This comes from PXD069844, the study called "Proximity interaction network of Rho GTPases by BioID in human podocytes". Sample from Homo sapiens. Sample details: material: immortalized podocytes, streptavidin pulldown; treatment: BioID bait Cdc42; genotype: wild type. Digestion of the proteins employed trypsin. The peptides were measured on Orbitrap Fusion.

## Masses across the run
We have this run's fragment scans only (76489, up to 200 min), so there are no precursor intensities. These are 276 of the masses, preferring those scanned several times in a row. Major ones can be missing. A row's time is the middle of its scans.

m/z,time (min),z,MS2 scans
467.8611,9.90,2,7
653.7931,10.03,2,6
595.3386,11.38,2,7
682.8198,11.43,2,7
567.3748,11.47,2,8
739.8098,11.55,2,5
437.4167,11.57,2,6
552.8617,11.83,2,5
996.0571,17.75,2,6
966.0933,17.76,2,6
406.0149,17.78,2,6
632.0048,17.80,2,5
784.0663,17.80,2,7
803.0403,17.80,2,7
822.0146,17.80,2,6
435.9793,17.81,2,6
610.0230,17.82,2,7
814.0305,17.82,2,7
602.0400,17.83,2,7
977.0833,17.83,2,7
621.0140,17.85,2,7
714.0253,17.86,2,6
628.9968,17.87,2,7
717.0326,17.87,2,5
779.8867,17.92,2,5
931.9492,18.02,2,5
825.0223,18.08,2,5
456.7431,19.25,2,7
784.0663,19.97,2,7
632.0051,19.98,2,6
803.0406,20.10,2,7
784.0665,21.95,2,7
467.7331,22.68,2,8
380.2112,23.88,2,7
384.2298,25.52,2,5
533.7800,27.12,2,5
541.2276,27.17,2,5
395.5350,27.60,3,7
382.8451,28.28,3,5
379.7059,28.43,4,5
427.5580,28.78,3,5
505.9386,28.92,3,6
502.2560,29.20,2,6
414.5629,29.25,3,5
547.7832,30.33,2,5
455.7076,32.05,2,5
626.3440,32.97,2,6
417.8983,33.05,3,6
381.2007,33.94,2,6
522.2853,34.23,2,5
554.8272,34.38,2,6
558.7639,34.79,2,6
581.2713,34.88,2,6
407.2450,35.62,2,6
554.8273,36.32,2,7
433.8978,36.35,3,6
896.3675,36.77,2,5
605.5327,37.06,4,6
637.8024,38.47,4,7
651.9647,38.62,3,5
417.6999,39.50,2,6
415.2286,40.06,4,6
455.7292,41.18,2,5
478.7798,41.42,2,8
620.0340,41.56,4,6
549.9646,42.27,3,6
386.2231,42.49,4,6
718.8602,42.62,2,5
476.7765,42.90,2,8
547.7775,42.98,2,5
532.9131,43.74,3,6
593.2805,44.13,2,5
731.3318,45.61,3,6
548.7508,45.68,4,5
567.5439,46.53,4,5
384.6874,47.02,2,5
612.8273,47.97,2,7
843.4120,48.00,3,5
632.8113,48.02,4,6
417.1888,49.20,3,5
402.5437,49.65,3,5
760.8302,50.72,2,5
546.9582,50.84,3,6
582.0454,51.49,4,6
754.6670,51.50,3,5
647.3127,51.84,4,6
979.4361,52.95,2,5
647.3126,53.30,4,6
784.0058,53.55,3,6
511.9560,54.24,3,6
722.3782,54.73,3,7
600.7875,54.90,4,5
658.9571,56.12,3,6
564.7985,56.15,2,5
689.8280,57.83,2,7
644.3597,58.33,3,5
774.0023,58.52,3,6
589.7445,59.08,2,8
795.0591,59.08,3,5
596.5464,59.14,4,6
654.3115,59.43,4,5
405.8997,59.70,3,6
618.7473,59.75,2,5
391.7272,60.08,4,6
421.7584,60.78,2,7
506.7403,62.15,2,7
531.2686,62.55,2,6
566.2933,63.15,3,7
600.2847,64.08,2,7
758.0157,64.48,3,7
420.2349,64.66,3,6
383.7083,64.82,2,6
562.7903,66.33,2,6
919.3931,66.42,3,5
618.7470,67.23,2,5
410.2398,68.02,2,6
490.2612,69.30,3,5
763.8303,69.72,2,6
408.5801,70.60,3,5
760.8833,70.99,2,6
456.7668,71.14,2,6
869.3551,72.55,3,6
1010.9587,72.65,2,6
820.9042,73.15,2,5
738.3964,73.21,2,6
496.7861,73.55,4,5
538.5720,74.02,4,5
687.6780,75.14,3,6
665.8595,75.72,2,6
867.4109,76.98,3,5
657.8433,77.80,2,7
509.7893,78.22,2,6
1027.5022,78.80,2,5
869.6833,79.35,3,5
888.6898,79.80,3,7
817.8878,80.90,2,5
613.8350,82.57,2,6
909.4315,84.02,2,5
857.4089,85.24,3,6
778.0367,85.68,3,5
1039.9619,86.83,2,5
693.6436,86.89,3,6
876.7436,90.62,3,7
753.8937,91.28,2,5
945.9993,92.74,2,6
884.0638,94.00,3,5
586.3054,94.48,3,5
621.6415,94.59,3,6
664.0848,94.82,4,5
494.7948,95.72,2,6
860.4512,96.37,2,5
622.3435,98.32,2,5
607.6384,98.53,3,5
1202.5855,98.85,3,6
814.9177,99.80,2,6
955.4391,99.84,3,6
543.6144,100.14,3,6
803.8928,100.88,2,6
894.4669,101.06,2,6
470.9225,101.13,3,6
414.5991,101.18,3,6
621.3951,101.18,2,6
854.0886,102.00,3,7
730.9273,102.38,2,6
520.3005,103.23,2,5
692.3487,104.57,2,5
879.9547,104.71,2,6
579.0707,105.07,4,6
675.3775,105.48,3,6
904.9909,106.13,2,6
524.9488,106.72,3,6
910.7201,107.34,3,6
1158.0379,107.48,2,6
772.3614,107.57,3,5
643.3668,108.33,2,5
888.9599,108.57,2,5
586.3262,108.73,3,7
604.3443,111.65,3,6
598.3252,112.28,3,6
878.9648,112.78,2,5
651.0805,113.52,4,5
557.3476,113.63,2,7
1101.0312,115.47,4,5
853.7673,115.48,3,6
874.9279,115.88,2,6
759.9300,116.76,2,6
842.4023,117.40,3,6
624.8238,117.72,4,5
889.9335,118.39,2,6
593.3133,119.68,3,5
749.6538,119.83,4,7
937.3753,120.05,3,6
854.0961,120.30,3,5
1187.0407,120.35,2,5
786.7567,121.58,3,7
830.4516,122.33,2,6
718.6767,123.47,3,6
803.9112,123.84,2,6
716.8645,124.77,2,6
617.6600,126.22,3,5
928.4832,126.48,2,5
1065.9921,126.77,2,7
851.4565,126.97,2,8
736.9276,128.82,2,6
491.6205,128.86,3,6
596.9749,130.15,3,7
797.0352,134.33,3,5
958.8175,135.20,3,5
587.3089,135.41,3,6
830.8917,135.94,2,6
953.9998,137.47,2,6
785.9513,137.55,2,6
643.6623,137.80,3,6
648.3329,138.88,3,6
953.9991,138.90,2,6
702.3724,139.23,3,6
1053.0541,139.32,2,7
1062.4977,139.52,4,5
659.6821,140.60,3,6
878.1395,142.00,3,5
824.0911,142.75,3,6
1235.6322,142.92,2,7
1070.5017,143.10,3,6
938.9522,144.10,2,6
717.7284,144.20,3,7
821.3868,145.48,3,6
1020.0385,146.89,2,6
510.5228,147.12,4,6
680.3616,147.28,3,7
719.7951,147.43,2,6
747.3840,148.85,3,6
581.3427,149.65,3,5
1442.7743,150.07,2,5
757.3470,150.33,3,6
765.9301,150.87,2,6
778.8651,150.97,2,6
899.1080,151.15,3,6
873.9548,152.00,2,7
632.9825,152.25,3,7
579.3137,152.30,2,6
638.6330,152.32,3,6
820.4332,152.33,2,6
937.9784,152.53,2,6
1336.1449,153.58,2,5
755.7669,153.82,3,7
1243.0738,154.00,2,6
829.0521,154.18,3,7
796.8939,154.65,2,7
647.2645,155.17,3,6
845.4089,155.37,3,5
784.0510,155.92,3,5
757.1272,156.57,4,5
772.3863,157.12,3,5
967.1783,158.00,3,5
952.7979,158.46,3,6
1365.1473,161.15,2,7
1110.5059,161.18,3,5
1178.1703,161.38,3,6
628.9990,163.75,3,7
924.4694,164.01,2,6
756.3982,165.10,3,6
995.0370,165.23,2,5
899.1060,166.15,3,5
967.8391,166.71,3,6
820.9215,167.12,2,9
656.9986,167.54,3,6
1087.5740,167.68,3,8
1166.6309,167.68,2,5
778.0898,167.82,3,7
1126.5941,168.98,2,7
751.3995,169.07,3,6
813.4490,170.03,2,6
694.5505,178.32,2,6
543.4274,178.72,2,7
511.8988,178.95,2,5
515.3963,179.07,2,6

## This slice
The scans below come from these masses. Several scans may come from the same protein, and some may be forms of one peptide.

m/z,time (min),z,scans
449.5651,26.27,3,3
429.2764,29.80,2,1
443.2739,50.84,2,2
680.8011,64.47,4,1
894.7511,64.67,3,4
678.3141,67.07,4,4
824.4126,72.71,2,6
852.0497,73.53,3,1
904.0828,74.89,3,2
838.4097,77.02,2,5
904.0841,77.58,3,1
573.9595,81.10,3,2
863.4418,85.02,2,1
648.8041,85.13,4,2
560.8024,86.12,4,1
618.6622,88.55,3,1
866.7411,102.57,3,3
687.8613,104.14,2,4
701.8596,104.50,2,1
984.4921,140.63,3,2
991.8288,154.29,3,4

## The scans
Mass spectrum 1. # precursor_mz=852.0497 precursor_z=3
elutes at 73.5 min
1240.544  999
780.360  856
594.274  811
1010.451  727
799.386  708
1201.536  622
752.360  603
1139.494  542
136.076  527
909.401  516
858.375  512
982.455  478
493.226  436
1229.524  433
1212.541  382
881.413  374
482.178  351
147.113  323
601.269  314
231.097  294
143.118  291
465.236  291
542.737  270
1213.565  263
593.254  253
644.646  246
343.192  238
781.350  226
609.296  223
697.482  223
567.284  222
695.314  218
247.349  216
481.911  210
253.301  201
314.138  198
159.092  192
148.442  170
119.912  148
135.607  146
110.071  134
Interpretation: VEHNQSYSQAGITETEWTS(fo)GSSK, probability 25%; or VEHNQSYSQAGITETEWTSGS(fo)SK, probability 25%; or VEHNQSYSQAGITETEWTSGSS(fo)K, probability 25%; or VEHNQSYSQAGITETEWT(fo)SGSSK, probability 5%
The peaks do not settle the modification site.
Protein: Lamina-associated polypeptide 2, isoforms beta/gamma (TMPO, P42167)
Marked peaks (best match): 147.113 [y1+], 493.226 [y5+], 594.274 [y6+], 780.360 [y7+], 909.401 [y8+], 1010.451 [y9+], 1139.494 [y10+], 1240.544 [y11+], 695.314 [b6+], 858.375 [b7+], 1201.536 [b11+], 601.269 [b11++], 231.097 [int(TE)], 110.071 [imm(H)], 136.076 [imm(Y)], 159.092 [imm(W)]

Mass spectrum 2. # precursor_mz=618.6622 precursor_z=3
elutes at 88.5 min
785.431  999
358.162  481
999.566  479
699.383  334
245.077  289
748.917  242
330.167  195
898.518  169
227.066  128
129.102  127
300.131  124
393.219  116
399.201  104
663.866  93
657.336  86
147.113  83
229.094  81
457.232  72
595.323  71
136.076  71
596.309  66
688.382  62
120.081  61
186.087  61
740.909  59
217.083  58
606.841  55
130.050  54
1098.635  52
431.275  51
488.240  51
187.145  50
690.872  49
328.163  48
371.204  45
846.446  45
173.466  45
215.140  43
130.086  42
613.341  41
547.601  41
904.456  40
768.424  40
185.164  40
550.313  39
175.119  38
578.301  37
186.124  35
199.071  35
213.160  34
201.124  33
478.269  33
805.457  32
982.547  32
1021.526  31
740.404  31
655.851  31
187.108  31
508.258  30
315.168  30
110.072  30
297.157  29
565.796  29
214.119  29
Interpretation: (fo)-SELVANNVTLPAGEQRK, probability 85%; or something unlisted, probability 15%
Protein: Lamina-associated polypeptide 2, isoforms beta/gamma (TMPO, P42167)
Marked peaks: 147.113 [y1+], 431.275 [y3+], 688.382 [y6+], 785.431 [y7+], 393.219 [y7++], 898.518 [y8+], 999.566 [y9+], 1098.635 [y10+], 606.841 [y11++], 663.866 [y12++], 699.383 [y13++], 748.917 [y14++], 805.457 [y15++], 245.077 [b2+], 358.162 [b3+], 457.232 [b4+], 129.102 [y1-H2O+], 130.086 [y1-NH3+], 982.547 [y9-NH3+], 690.872 [y13-NH3++], 740.404 [y14-NH3++], 227.066 [b2-H2O+], 217.083 [a2+], 330.167 [a3+], 185.164 [int(LV-CO)], 186.087 [int(AN)], 186.124 [int(NV-CO)], 187.145 [int(TL-CO)], 201.124 [int(VT)], 213.160 [int(LV)], 214.119 [int(NV)], 215.140 [int(TL)], 229.094 [int(NN)], 297.157 [int(NVT-H2O)], 300.131 [int(ANN)], 315.168 [int(NVT)], 328.163 [int(NNV)], 399.201 [int(VANN)]

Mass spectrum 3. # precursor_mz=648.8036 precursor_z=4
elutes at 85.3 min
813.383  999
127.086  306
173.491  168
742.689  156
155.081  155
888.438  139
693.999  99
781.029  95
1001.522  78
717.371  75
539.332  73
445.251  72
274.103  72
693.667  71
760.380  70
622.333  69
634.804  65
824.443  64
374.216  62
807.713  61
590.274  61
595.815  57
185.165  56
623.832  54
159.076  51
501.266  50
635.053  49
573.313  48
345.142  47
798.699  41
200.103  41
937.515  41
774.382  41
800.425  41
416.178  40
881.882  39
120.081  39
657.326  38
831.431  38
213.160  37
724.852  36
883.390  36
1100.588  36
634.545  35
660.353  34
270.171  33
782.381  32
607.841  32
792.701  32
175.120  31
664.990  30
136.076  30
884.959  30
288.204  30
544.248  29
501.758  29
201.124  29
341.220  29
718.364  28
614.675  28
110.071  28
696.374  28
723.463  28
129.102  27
Interpretation: no confident match

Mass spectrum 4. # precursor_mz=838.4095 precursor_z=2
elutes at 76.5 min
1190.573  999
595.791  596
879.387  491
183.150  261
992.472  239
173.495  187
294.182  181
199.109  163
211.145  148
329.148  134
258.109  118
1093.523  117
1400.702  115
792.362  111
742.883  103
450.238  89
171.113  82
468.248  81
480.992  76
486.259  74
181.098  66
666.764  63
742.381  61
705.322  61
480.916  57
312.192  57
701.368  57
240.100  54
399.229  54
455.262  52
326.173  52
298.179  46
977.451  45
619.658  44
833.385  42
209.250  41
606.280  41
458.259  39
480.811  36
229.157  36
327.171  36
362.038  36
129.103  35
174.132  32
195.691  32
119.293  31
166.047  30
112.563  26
Interpretation: SSTPLPTISSS(fo)AENTR, probability 25%; or SSTPLPTISSSAENT(fo)R, probability 10%; or something unlisted, probability 65%
The peaks do not settle the modification site.
Protein: Lamina-associated polypeptide 2, isoforms beta/gamma (TMPO, P42167), if the peptide is right
Marked peaks (best match): 705.322 [y6+], 792.362 [y7+], 879.387 [y8+], 992.472 [y9+], 1093.523 [y10+], 1190.573 [y11+], 595.791 [y11++], 1400.702 [y13+], 486.259 [b5+], 742.381 [y14-H2O++], 258.109 [b3-H2O+], 468.248 [b5-H2O+], 171.113 [int(TP-CO)], 181.098 [int(TP-H2O)], 183.150 [int(PL-CO)], 199.109 [int(TP)], 211.145 [int(PL)], 294.182 [int(TPL-H2O)], 312.192 [int(TPL)], 399.229 [int(STPL)], 742.883 [y14-H2O++ M+1]

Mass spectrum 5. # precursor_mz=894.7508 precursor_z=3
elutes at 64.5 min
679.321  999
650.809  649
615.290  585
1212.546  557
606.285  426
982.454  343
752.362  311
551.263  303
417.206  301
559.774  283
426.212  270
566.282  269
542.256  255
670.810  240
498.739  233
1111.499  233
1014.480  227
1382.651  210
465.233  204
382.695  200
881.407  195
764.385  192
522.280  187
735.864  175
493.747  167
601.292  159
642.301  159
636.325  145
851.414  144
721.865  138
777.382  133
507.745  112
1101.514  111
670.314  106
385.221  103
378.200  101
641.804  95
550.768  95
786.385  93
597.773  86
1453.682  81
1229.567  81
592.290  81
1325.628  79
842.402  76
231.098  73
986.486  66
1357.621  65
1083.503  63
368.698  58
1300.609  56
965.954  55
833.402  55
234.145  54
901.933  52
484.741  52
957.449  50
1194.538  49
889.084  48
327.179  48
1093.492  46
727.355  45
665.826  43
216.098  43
Interpretation: RVEHNQSYSQAGITETEWTSGSSK, probability 99%
Protein: Lamina-associated polypeptide 2, isoforms beta/gamma (TMPO, P42167)
Marked peaks: 234.145 [y2+], 378.200 [y4+], 465.233 [y5+], 566.282 [y6+], 752.362 [y7+], 881.407 [y8+], 982.454 [y9+], 1111.499 [y10+], 1212.546 [y11+], 1325.628 [y12+], 1382.651 [y13+], 1453.682 [y14+], 727.355 [y14++], 385.221 [b3+], 522.280 [b4+], 636.325 [b5+], 764.385 [b6+], 382.695 [b6++], 851.414 [b7+], 426.212 [b7++], 1014.480 [b8+], 507.745 [b8++], 1101.514 [b9+], 551.263 [b9++], 1229.567 [b10+], 615.290 [b10++], 1300.609 [b11+], 650.809 [b11++], 1357.621 [b12+], 679.321 [b12++], 735.864 [b13++], 786.385 [b14++], 965.954 [b17++], 1093.492 [y10-H2O+], 1194.538 [y11-H2O+], 597.773 [y11-H2O++], 833.402 [b7-H2O+], 417.206 [b7-H2O++], 498.739 [b8-H2O++], 1083.503 [b9-H2O+], 542.256 [b9-H2O++], 606.285 [b10-H2O++], 641.804 [b11-H2O++], 642.301 [b11-NH3++], 670.314 [b12-H2O++], 670.810 [b12-NH3++], 777.382 [b14-H2O++], 842.402 [b15-NH3++], 957.449 [b17-NH3++], 986.486 [a8+], 889.084 [precursor-NH3+++], 216.098 [int(QS)], 231.098 [int(TE)]

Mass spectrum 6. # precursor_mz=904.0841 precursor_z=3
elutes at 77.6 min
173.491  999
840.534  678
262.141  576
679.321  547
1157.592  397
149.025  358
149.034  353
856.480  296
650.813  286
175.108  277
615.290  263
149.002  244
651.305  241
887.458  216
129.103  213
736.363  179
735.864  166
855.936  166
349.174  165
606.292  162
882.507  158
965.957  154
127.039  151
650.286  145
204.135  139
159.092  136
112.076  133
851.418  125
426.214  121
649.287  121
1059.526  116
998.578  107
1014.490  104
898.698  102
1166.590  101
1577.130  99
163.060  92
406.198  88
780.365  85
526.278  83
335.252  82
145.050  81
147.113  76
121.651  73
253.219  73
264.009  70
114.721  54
Interpretation: RVEHNQSYSQAGITETEWTSGSS(fo)K, probability 30%; or RVEHNQSYSQAGITETEWTSGS(fo)SK, probability 5%; or something unlisted, probability 65%
The peaks do not settle the modification site.
Protein: Lamina-associated polypeptide 2, isoforms beta/gamma (TMPO, P42167), if the peptide is right
Marked peaks (best match): 147.113 [y1+], 262.141 [y2+], 349.174 [y3+], 406.198 [y4+], 780.365 [y7+], 851.418 [b7+], 426.214 [b7++], 1014.490 [b8+], 615.290 [b10++], 650.813 [b11++], 679.321 [b12++], 735.864 [b13++], 965.957 [b17++], 129.103 [y1-H2O+], 606.292 [b10-H2O++], 159.092 [imm(W)], 736.363 [b13++ M+1]

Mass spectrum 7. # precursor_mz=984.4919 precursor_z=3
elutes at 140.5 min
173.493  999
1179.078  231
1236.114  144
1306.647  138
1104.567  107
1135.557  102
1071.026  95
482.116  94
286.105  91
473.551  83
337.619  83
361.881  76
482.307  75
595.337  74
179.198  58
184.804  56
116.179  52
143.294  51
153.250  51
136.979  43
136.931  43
Interpretation: IDGPVISESTPIAETIMASSNESLVVNR with a sodium ion in place of a proton (+21.982 Da); the site is not settled, probability 40%; or something unlisted, probability 60%
Protein: Lamina-associated polypeptide 2, isoforms beta/gamma (TMPO, P42167), if the peptide is right
Marked peaks: 1104.567 [y10+], 1306.647 [y12+], 1071.026 [y20++], 1135.557 [y21++], 1179.078 [y22++], 595.337 [b6+]

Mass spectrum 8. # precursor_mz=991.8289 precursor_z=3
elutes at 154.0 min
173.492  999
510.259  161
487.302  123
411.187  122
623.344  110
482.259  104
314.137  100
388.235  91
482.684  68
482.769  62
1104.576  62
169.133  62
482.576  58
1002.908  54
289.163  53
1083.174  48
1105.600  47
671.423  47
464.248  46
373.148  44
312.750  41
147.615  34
Interpretation: (fo)-IDGPVISESTPIAETIM(ox)ASSNESLVVNR, probability 40%; or something unlisted, probability 60%
Protein: Lamina-associated polypeptide 2, isoforms beta/gamma (TMPO, P42167), if the peptide is right
Marked peaks: 289.163 [y2+], 388.235 [y3+], 487.302 [y4+], 1104.576 [y10+], 314.137 [b3+], 411.187 [b4+], 510.259 [b5+], 623.344 [b6+]

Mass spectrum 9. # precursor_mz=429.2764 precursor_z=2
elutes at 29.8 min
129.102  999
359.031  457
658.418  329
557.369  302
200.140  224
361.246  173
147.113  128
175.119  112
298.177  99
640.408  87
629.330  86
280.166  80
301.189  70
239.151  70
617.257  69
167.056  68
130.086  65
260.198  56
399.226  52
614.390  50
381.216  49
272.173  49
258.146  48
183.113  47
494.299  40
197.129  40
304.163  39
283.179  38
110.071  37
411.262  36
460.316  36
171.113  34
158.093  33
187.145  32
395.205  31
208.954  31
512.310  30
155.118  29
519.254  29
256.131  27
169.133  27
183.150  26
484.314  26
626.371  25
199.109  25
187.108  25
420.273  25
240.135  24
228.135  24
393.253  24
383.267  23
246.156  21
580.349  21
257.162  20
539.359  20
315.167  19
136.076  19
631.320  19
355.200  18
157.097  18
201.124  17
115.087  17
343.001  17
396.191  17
Interpretation: AKTPVTLK, probability 99%
Protein: Lamina-associated polypeptide 2, isoforms beta/gamma (TMPO, P42167)
Marked peaks: 147.113 [y1+], 260.198 [y2+], 361.246 [y3+], 460.316 [y4+], 557.369 [y5+], 658.418 [y6+], 200.140 [b2+], 301.189 [b3+], 129.102 [y1-H2O+], 130.086 [y1-NH3+], 539.359 [y5-H2O+], 640.408 [y6-H2O+], 183.113 [b2-NH3+], 283.179 [b3-H2O+], 381.216 [b4-NH3+], 580.349 [b6-H2O+], 420.273 [precursor-H2O++], 280.166 [int(TPV-H2O)], 298.177 [int(TPV)], 399.226 [int(TPVT)], 411.262 [int(PVTL)]

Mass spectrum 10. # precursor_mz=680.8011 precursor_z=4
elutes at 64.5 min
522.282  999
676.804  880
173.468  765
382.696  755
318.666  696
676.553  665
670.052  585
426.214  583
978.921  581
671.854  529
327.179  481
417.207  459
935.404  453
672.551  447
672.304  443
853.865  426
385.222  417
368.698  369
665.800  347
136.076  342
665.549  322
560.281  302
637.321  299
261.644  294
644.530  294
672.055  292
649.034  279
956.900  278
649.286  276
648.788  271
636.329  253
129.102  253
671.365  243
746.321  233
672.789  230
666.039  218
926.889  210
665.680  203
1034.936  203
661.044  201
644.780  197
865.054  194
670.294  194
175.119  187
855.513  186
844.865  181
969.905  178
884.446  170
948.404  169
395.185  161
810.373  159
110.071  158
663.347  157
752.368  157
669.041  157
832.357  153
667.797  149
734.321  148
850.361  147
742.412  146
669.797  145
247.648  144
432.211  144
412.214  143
Interpretation: RVEHNQSYSQAGITETEWTSGSSK, carrying a calcium ion in place of two protons (+37.947 Da) at an undetermined site, probability 40%; or something unlisted, probability 60%
Protein: Lamina-associated polypeptide 2, isoforms beta/gamma (TMPO, P42167), if the peptide is right
Marked peaks: 752.368 [y7+], 746.321 [y14++], 853.865 [y16++], 935.404 [y17++], 978.921 [y18++], 385.222 [b3+], 522.282 [b4+], 261.644 [b4++], 636.329 [b5+], 318.666 [b5++], 382.696 [b6++], 426.214 [b7++], 129.102 [y1-H2O+], 844.865 [y16-H2O++], 926.889 [y17-NH3++], 969.905 [y18-H2O++], 417.207 [b7-H2O++], 676.553 [precursor-NH3++++], 110.071 [imm(H)], 136.076 [imm(Y)], 676.804 [precursor-NH3++++ M+1]

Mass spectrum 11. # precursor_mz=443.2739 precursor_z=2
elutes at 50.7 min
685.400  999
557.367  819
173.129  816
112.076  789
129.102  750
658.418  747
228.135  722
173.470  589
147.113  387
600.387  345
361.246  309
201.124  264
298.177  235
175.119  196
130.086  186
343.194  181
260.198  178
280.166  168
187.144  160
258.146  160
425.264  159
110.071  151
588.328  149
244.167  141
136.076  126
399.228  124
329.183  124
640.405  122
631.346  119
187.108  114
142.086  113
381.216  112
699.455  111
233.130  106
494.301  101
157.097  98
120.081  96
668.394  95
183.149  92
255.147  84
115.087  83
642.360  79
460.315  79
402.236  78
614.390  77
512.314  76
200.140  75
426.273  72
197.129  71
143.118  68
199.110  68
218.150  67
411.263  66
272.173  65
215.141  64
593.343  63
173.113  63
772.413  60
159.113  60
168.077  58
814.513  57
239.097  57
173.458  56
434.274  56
Interpretation: AK(fo)TPVTLK, probability 45%; or (fo)-AKTPVTLK, probability 40%
The peaks do not settle the modification site.
Protein: Lamina-associated polypeptide 2, isoforms beta/gamma (TMPO, P42167)
Marked peaks (best match): 147.113 [y1+], 260.198 [y2+], 361.246 [y3+], 460.315 [y4+], 557.367 [y5+], 658.418 [y6+], 814.513 [y7+], 228.135 [b2+], 329.183 [b3+], 129.102 [y1-H2O+], 130.086 [y1-NH3+], 640.405 [y6-H2O+], 200.140 [a2+], 434.274 [precursor-H2O++], 280.166 [int(TPV-H2O)], 298.177 [int(TPV)], 399.228 [int(TPVT)], 411.263 [int(PVTL)]

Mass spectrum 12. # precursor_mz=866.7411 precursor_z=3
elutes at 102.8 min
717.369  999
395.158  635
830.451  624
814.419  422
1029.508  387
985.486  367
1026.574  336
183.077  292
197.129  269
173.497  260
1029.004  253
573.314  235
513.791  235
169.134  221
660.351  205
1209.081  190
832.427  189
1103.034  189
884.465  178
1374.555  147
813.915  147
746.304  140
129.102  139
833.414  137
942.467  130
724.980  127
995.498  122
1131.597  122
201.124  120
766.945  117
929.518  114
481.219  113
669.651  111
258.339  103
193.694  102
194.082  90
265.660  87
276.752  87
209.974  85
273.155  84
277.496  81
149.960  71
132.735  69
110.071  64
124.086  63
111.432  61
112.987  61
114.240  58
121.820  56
Interpretation: (fo)-GPPDFSSDEEREPTPVLGSGAAAAGR, probability 40%; or something unlisted, probability 60%
Protein: Lamina-associated polypeptide 2, isoforms beta/gamma (TMPO, P42167), if the peptide is right
Marked peaks: 573.314 [y7+], 660.351 [y8+], 717.369 [y9+], 830.451 [y10+], 929.518 [y11+], 1026.574 [y12+], 513.791 [y12++], 884.465 [y18++], 985.486 [y20++], 1029.004 [y21++], 183.077 [b2+], 395.158 [b4+], 1374.555 [b12+], 169.134 [int(PV-CO)], 197.129 [int(PV)], 1029.508 [y21++ M+1]

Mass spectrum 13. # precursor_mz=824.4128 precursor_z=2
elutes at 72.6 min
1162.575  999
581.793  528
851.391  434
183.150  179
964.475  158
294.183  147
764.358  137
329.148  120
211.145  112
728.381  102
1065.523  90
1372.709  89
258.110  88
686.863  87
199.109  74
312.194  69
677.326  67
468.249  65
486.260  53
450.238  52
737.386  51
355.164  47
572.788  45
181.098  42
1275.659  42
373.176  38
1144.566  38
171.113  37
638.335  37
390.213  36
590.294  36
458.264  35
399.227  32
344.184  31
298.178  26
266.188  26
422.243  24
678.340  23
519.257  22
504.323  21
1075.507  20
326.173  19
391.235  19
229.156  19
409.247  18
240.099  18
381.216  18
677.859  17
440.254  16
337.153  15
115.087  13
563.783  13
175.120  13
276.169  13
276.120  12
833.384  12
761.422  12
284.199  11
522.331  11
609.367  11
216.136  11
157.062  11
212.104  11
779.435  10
Interpretation: SSTPLPTISSSAENTR, probability 99%
Protein: Lamina-associated polypeptide 2, isoforms beta/gamma (TMPO, P42167)
Marked peaks: 175.120 [y1+], 276.169 [y2+], 390.213 [y3+], 519.257 [y4+], 590.294 [y5+], 677.326 [y6+], 764.358 [y7+], 851.391 [y8+], 964.475 [y9+], 1065.523 [y10+], 1162.575 [y11+], 581.793 [y11++], 1275.659 [y12+], 638.335 [y12++], 1372.709 [y13+], 686.863 [y13++], 737.386 [y14++], 276.120 [b3+], 373.176 [b4+], 486.260 [b5+], 833.384 [y8-H2O+], 1144.566 [y11-H2O+], 572.788 [y11-H2O++], 677.859 [y13-H2O++], 728.381 [y14-H2O++], 157.062 [b2-H2O+], 258.110 [b3-H2O+], 355.164 [b4-H2O+], 468.249 [b5-H2O+], 779.435 [b8-H2O+], 458.264 [a5+], 171.113 [int(TP-CO)], 181.098 [int(TP-H2O)], 183.150 [int(PL-CO)], 199.109 [int(TP)], 211.145 [int(PL)], 294.183 [int(TPL-H2O)], 312.194 [int(TPL)], 399.227 [int(STPL)], 409.247 [int(TPLP)], 522.331 [int(PLPTI)], 609.367 [int(PLPTIS)]

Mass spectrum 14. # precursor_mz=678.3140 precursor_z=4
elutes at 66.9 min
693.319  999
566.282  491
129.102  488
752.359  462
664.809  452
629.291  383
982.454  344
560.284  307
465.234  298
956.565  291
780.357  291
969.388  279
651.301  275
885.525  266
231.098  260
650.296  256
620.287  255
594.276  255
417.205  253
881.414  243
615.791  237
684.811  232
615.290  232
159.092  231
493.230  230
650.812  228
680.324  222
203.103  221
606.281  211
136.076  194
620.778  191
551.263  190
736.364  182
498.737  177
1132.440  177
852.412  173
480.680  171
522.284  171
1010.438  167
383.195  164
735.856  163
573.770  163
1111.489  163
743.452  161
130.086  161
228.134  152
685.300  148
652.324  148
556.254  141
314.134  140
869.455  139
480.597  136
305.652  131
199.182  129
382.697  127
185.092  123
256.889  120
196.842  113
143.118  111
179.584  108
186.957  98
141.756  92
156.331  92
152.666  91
Interpretation: no peptide assigned

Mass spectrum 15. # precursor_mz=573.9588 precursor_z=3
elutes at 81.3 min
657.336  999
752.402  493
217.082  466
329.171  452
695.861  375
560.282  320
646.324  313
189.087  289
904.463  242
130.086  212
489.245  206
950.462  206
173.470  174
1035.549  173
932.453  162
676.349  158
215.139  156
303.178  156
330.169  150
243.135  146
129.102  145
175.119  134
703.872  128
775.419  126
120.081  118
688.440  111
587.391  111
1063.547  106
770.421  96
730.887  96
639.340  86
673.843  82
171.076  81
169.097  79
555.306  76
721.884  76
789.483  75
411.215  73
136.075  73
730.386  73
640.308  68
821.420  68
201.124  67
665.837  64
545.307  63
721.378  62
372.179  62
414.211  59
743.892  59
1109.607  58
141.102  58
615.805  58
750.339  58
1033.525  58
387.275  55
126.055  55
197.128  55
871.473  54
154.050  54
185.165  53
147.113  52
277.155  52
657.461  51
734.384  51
Interpretation: unidentified

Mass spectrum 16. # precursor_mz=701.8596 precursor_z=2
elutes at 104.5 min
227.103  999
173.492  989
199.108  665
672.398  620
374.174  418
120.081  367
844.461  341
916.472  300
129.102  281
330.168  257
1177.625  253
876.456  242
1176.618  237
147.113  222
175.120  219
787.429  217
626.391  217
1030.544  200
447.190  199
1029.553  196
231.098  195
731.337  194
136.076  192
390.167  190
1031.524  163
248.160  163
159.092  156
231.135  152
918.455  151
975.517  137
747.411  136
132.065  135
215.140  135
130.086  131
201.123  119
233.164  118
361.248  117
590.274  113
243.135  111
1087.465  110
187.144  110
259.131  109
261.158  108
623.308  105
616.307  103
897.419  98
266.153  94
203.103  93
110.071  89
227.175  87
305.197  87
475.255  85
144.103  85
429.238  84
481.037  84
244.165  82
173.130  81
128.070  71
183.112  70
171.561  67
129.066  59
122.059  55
Interpretation: PEFLEDPS(fo)VLTK, probability 85%; or something unlisted, probability 15%
Protein: Lamina-associated polypeptide 2, isoforms beta/gamma (TMPO, P42167)
Marked peaks: 147.113 [y1+], 248.160 [y2+], 361.248 [y3+], 672.398 [y6+], 787.429 [y7+], 916.472 [y8+], 1029.553 [y9+], 1176.618 [y10+], 227.103 [b2+], 374.174 [b3+], 616.307 [b5+], 731.337 [b6+], 129.102 [y1-H2O+], 130.086 [y1-NH3+], 231.135 [y2-NH3+], 199.108 [a2+], 187.144 [int(LT-CO)], 215.140 [int(LT)], 243.135 [int(LE)], 429.238 [int(S(fo)VLT)], 120.081 [imm(F)], 1177.625 [y10+ M+1]

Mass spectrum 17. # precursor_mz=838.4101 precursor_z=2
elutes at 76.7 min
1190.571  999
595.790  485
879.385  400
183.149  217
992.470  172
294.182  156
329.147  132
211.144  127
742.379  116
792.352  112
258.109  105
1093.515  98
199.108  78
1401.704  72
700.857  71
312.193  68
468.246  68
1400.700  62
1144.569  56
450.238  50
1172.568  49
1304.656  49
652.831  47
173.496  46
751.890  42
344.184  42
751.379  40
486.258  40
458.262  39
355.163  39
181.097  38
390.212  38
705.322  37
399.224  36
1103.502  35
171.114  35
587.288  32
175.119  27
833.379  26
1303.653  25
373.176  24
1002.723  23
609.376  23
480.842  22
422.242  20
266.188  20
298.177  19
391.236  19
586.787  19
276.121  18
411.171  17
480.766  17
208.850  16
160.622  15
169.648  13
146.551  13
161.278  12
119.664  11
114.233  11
Compared with scan 13, this peptide measures about 27.99 Da heavier. Shared peaks include scan 13's b3+, b4+, b5+, y1+ and y3+. Shifted by that mass: that scan's y6+ to 705.322, y7+ to 792.352, y8+ to 879.385, y9+ to 992.470, y10+ to 1093.515.
Interpretation: SSTPLPTISSS(fo)AENTR, probability 80%; or something unlisted, probability 20%
Protein: Lamina-associated polypeptide 2, isoforms beta/gamma (TMPO, P42167), if the peptide is right
Marked peaks: 175.119 [y1+], 390.212 [y3+], 705.322 [y6+], 792.352 [y7+], 879.385 [y8+], 992.470 [y9+], 1093.515 [y10+], 1190.571 [y11+], 595.790 [y11++], 1303.653 [y12+], 1400.700 [y13+], 700.857 [y13++], 751.379 [y14++], 276.121 [b3+], 373.176 [b4+], 486.258 [b5+], 1172.568 [y11-H2O+], 586.787 [y11-H2O++], 742.379 [y14-H2O++], 258.109 [b3-H2O+], 355.163 [b4-H2O+], 468.246 [b5-H2O+], 458.262 [a5+], 171.114 [int(TP-CO)], 181.097 [int(TP-H2O)], 183.149 [int(PL-CO)], 199.108 [int(TP)], 211.144 [int(PL)], 294.182 [int(TPL-H2O)], 312.193 [int(TPL)], 399.224 [int(STPL)], 1401.704 [y13+ M+1]

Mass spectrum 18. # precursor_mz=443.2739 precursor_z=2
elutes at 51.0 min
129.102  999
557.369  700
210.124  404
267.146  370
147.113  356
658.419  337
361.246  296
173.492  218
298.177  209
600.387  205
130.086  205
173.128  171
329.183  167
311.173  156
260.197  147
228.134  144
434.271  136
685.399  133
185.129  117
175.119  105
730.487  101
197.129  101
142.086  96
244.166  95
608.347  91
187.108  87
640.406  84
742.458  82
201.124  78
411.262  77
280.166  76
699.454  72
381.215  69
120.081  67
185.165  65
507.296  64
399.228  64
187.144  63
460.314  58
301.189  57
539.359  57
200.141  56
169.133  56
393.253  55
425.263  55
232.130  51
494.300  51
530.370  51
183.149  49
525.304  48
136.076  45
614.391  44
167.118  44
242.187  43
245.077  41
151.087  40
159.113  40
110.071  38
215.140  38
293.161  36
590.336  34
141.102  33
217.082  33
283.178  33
Compared with scan 9, the neutral mass is about 28.00 Da heavier. The peaks in common include that scan's y1+, y2+, y3+, y4+, y5+ and y6+. Moved by the same mass: that scan's b2+ to 228.134, b3+ to 329.183.
Interpretation: (fo)-AKTPVTLK, probability 90%
Protein: Lamina-associated polypeptide 2, isoforms beta/gamma (TMPO, P42167)
Marked peaks: 147.113 [y1+], 260.197 [y2+], 361.246 [y3+], 460.314 [y4+], 557.369 [y5+], 658.419 [y6+], 228.134 [b2+], 329.183 [b3+], 525.304 [b5+], 129.102 [y1-H2O+], 130.086 [y1-NH3+], 242.187 [y2-H2O+], 539.359 [y5-H2O+], 640.406 [y6-H2O+], 210.124 [b2-H2O+], 311.173 [b3-H2O+], 507.296 [b5-H2O+], 608.347 [b6-H2O+], 200.141 [a2+], 301.189 [a3+], 434.271 [precursor-H2O++], 169.133 [int(PV-CO)], 173.128 [int(VT-CO)], 187.144 [int(TL-CO)], 197.129 [int(PV)], 201.124 [int(VT)], 215.140 [int(TL)], 280.166 [int(TPV-H2O)], 298.177 [int(TPV)], 399.228 [int(TPVT)], 411.262 [int(PVTL)]

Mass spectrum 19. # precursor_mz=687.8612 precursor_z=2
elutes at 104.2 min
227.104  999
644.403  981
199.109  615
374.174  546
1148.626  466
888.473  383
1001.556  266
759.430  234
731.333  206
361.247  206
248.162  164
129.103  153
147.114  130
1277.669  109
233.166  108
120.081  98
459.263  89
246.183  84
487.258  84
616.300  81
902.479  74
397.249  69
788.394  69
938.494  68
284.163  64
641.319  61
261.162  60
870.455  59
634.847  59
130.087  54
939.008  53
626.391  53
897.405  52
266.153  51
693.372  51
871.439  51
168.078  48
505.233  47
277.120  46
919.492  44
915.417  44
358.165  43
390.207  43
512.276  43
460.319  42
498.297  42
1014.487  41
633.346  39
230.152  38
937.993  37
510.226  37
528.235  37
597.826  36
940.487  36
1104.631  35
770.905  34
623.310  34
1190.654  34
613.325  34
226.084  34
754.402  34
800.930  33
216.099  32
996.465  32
Relative to scan 16, this peptide measures about 28.00 Da lighter. The peaks in common include scan 16's b2+, b3+, b5+, b6+, y1+, y2+ and y3+. Moved by the same mass: that scan's y6+ to 644.403, y7+ to 759.430, y8+ to 888.473, y9+ to 1001.556, y10+ to 1148.626.
Interpretation: PEFLEDPSVLTK, probability 99%
Protein: Lamina-associated polypeptide 2, isoforms beta/gamma (TMPO, P42167)
Marked peaks: 147.114 [y1+], 248.162 [y2+], 361.247 [y3+], 460.319 [y4+], 644.403 [y6+], 759.430 [y7+], 888.473 [y8+], 1001.556 [y9+], 1148.626 [y10+], 1277.669 [y11+], 227.104 [b2+], 374.174 [b3+], 487.258 [b4+], 616.300 [b5+], 731.333 [b6+], 915.417 [b8+], 1014.487 [b9+], 129.103 [y1-H2O+], 130.087 [y1-NH3+], 230.152 [y2-H2O+], 626.391 [y6-H2O+], 870.455 [y8-H2O+], 871.439 [y8-NH3+], 897.405 [b8-H2O+], 996.465 [b9-H2O+], 199.109 [a2+], 459.263 [a4+], 233.166 [int(FL-CO)], 261.162 [int(FL)], 266.153 [int(PSV-H2O)], 277.120 [int(EF)], 284.163 [int(PSV)], 358.165 [int(LED)], 390.207 [int(EFL)], 397.249 [int(PSVL)], 498.297 [int(PSVLT)], 505.233 [int(FLED)], 120.081 [imm(F)]

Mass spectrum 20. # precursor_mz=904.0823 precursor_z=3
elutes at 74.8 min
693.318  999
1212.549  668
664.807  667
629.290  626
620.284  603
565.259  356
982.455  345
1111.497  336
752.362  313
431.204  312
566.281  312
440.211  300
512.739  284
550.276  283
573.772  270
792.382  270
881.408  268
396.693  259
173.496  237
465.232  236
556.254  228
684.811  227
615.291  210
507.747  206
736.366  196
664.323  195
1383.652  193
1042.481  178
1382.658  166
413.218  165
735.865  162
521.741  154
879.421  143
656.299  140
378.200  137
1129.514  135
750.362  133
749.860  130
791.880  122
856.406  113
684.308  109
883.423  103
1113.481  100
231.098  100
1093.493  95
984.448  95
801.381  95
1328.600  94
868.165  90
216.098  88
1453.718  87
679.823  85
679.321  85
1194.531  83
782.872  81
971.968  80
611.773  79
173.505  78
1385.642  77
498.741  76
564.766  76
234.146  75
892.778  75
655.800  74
Relative to scan 5, the neutral mass is about 27.99 Da heavier. The peaks in common include that scan's y5+, y6+, y7+, y8+, y9+, y10+, y11+ and y13+. Moved by the same mass, divided by the ion's charge: that scan's b3+ to 413.218, b4+ to 550.276, b5+ to 664.323, b6+ to 792.382, b6++ to 396.693.
Interpretation: (fo)-RVEHNQSYSQAGITETEWTSGSSK, probability 90%
Protein: Lamina-associated polypeptide 2, isoforms beta/gamma (TMPO, P42167)
Marked peaks: 234.146 [y2+], 378.200 [y4+], 465.232 [y5+], 566.281 [y6+], 752.362 [y7+], 881.408 [y8+], 982.455 [y9+], 1111.497 [y10+], 556.254 [y10++], 1212.549 [y11+], 1382.658 [y13+], 413.218 [b3+], 550.276 [b4+], 664.323 [b5+], 792.382 [b6+], 396.693 [b6++], 879.421 [b7+], 440.211 [b7++], 1042.481 [b8+], 521.741 [b8++], 1129.514 [b9+], 565.259 [b9++], 629.290 [b10++], 1328.600 [b11+], 664.807 [b11++], 1385.642 [b12+], 693.318 [b12++], 749.860 [b13++], 1093.493 [y10-H2O+], 1194.531 [y11-H2O+], 782.872 [y15-NH3++], 431.204 [b7-H2O++], 512.739 [b8-H2O++], 620.284 [b10-H2O++], 655.800 [b11-H2O++], 656.299 [b11-NH3++], 684.308 [b12-H2O++], 684.811 [b12-NH3++], 791.880 [b14-NH3++], 216.098 [int(QS)], 231.098 [int(TE)], 750.362 [b13++ M+1], 1383.652 [y13+ M+1]

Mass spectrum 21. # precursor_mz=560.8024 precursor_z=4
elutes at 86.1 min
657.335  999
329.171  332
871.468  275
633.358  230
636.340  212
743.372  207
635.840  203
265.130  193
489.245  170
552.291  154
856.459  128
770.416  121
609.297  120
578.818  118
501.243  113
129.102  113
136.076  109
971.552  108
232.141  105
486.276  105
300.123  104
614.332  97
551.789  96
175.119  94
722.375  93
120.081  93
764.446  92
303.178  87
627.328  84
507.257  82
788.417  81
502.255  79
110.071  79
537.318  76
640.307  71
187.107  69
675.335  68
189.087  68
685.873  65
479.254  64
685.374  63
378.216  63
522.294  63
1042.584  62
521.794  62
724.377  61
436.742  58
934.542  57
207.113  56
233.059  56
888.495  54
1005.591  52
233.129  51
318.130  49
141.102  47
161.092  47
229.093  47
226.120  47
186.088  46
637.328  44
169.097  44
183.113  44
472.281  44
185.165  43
Interpretation: DKLK(cm)SELVANNVTLPAGEQR, probability 50%; or DK(cm)LKSELVANNVTLPAGEQR, probability 20%; or something unlisted, probability 30%
The peaks do not settle the modification site.
Protein: Lamina-associated polypeptide 2, isoforms beta/gamma (TMPO, P42167), if the peptide is right
Marked peaks (best match): 175.119 [y1+], 303.178 [y2+], 489.245 [y4+], 657.335 [y6+], 329.171 [y6++], 770.416 [y7+], 871.468 [y8+], 436.742 [b7++], 971.552 [b8+], 486.276 [b8++], 1042.584 [b9+], 521.794 [b9++], 578.818 [b10++], 635.840 [b11++], 685.374 [b12++], 640.307 [y6-NH3+], 226.120 [b2-H2O+], 627.328 [b11-NH3++], 141.102 [int(PA-CO)], 169.097 [int(PA)], 186.088 [int(AN)], 229.093 [int(NN)], 522.294 [b9++ M+1], 636.340 [b11++ M+1], 685.873 [b12++ M+1]

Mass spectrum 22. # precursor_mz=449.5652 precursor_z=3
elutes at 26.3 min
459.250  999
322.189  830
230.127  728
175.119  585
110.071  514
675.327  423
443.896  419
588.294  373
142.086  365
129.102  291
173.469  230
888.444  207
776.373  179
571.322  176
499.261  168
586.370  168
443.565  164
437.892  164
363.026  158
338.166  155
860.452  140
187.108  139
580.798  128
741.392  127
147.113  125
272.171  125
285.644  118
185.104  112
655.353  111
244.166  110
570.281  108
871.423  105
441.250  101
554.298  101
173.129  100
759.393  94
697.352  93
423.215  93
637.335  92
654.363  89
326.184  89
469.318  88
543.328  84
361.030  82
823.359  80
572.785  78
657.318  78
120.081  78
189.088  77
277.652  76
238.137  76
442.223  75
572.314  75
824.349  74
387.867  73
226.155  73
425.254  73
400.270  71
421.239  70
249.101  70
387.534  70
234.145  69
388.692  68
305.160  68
Interpretation: K(cm)RVETSEHFR, probability 75%; or something unlisted, probability 25%
Protein: Lamina-associated polypeptide 2, isoforms beta/gamma (TMPO, P42167), if the peptide is right
Marked peaks: 175.119 [y1+], 322.189 [y2+], 459.250 [y3+], 230.127 [y3++], 588.294 [y4+], 675.327 [y5+], 338.166 [y5++], 776.373 [y6+], 388.692 [y6++], 580.798 [y9++], 387.534 [y9+++], 571.322 [b4+], 759.393 [b6+], 888.444 [b7+], 305.160 [y2-NH3+], 442.223 [y3-NH3+], 570.281 [y4-H2O+], 285.644 [y4-H2O++], 657.318 [y5-H2O+], 326.184 [b2-NH3+], 425.254 [b3-NH3+], 554.298 [b4-NH3+], 277.652 [b4-NH3++], 654.363 [b5-H2O+], 655.353 [b5-NH3+], 741.392 [b6-H2O+], 871.423 [b7-NH3+], 543.328 [a4+], 860.452 [a7+], 443.565 [precursor-H2O+++], 443.896 [precursor-NH3+++], 189.088 [int(TS)], 110.071 [imm(H)], 120.081 [imm(F)], 387.867 [y9+++ M+1]

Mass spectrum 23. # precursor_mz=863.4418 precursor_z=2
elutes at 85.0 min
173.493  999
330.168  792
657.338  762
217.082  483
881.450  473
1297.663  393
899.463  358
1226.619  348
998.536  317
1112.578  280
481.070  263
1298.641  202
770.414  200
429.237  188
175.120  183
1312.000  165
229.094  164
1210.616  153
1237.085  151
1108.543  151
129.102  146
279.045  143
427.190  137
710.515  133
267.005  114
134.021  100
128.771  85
Interpretation: SELVANNVT(fo)LPAGEQR, probability 90%
Protein: Lamina-associated polypeptide 2, isoforms beta/gamma (TMPO, P42167)
Marked peaks: 175.120 [y1+], 657.338 [y6+], 770.414 [y7+], 899.463 [y8+], 998.536 [y9+], 1112.578 [y10+], 1226.619 [y11+], 1297.663 [y12+], 217.082 [b2+], 330.168 [b3+], 429.237 [b4+], 881.450 [y8-H2O+], 229.094 [int(NN)]

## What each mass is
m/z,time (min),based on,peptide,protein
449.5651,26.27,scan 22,K(cm)RVETSEHFR (uncertain),"TMPO, if the peptide is right"
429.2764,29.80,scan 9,AKTPVTLK,TMPO
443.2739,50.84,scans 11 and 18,(fo)-AKTPVTLK,TMPO
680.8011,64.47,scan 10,"RVEHNQSYSQAGITETEWTSGSSK and a calcium ion in place of two protons (+37.947 Da), position not fixed by the fragments (only a guess)","TMPO, if the peptide is right"
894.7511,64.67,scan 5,RVEHNQSYSQAGITETEWTSGSSK,TMPO
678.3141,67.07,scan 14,unassigned,-
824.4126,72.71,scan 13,SSTPLPTISSSAENTR,TMPO
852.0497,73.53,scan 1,VEHNQSYSQAGITETEWTS(fo)GSSK (site uncertain),TMPO
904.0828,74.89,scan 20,(fo)-RVEHNQSYSQAGITETEWTSGSSK,TMPO
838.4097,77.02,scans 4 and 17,SSTPLPTISSS(fo)AENTR (uncertain),"TMPO, if the peptide is right"
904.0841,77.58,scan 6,RVEHNQSYSQAGITETEWTSGSS(fo)K (only a guess),"TMPO, if the peptide is right"
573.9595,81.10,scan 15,unassigned,-
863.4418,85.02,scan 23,SELVANNVT(fo)LPAGEQR,TMPO
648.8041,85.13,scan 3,unassigned,-
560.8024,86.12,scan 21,DKLK(cm)SELVANNVTLPAGEQR (only a guess),"TMPO, if the peptide is right"
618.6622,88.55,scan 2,(fo)-SELVANNVTLPAGEQRK,TMPO
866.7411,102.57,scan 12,(fo)-GPPDFSSDEEREPTPVLGSGAAAAGR (only a guess),"TMPO, if the peptide is right"
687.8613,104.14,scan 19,PEFLEDPSVLTK,TMPO
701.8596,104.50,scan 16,PEFLEDPS(fo)VLTK,TMPO
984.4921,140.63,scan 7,IDGPVISESTPIAETIMASSNESLVVNR + a sodium ion in place of a proton (+21.982 Da) (site open) (only a guess),"TMPO, if the peptide is right"
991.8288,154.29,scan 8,(fo)-IDGPVISESTPIAETIM(ox)ASSNESLVVNR (only a guess),"TMPO, if the peptide is right"

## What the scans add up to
- Scans 1, 2, 5, 9, 11, 13, 16, 18, 19, 20 and 23: 7 peptides of Lamina-associated polypeptide 2, isoforms beta/gamma (TMPO, P42167). These scans cover residues 2-13, 18-34, 158-173, 206-213 and 216-239 of its 454 residues. Scans 4, 6, 7, 8, 10, 12, 17, 21 and 22 may belong here too.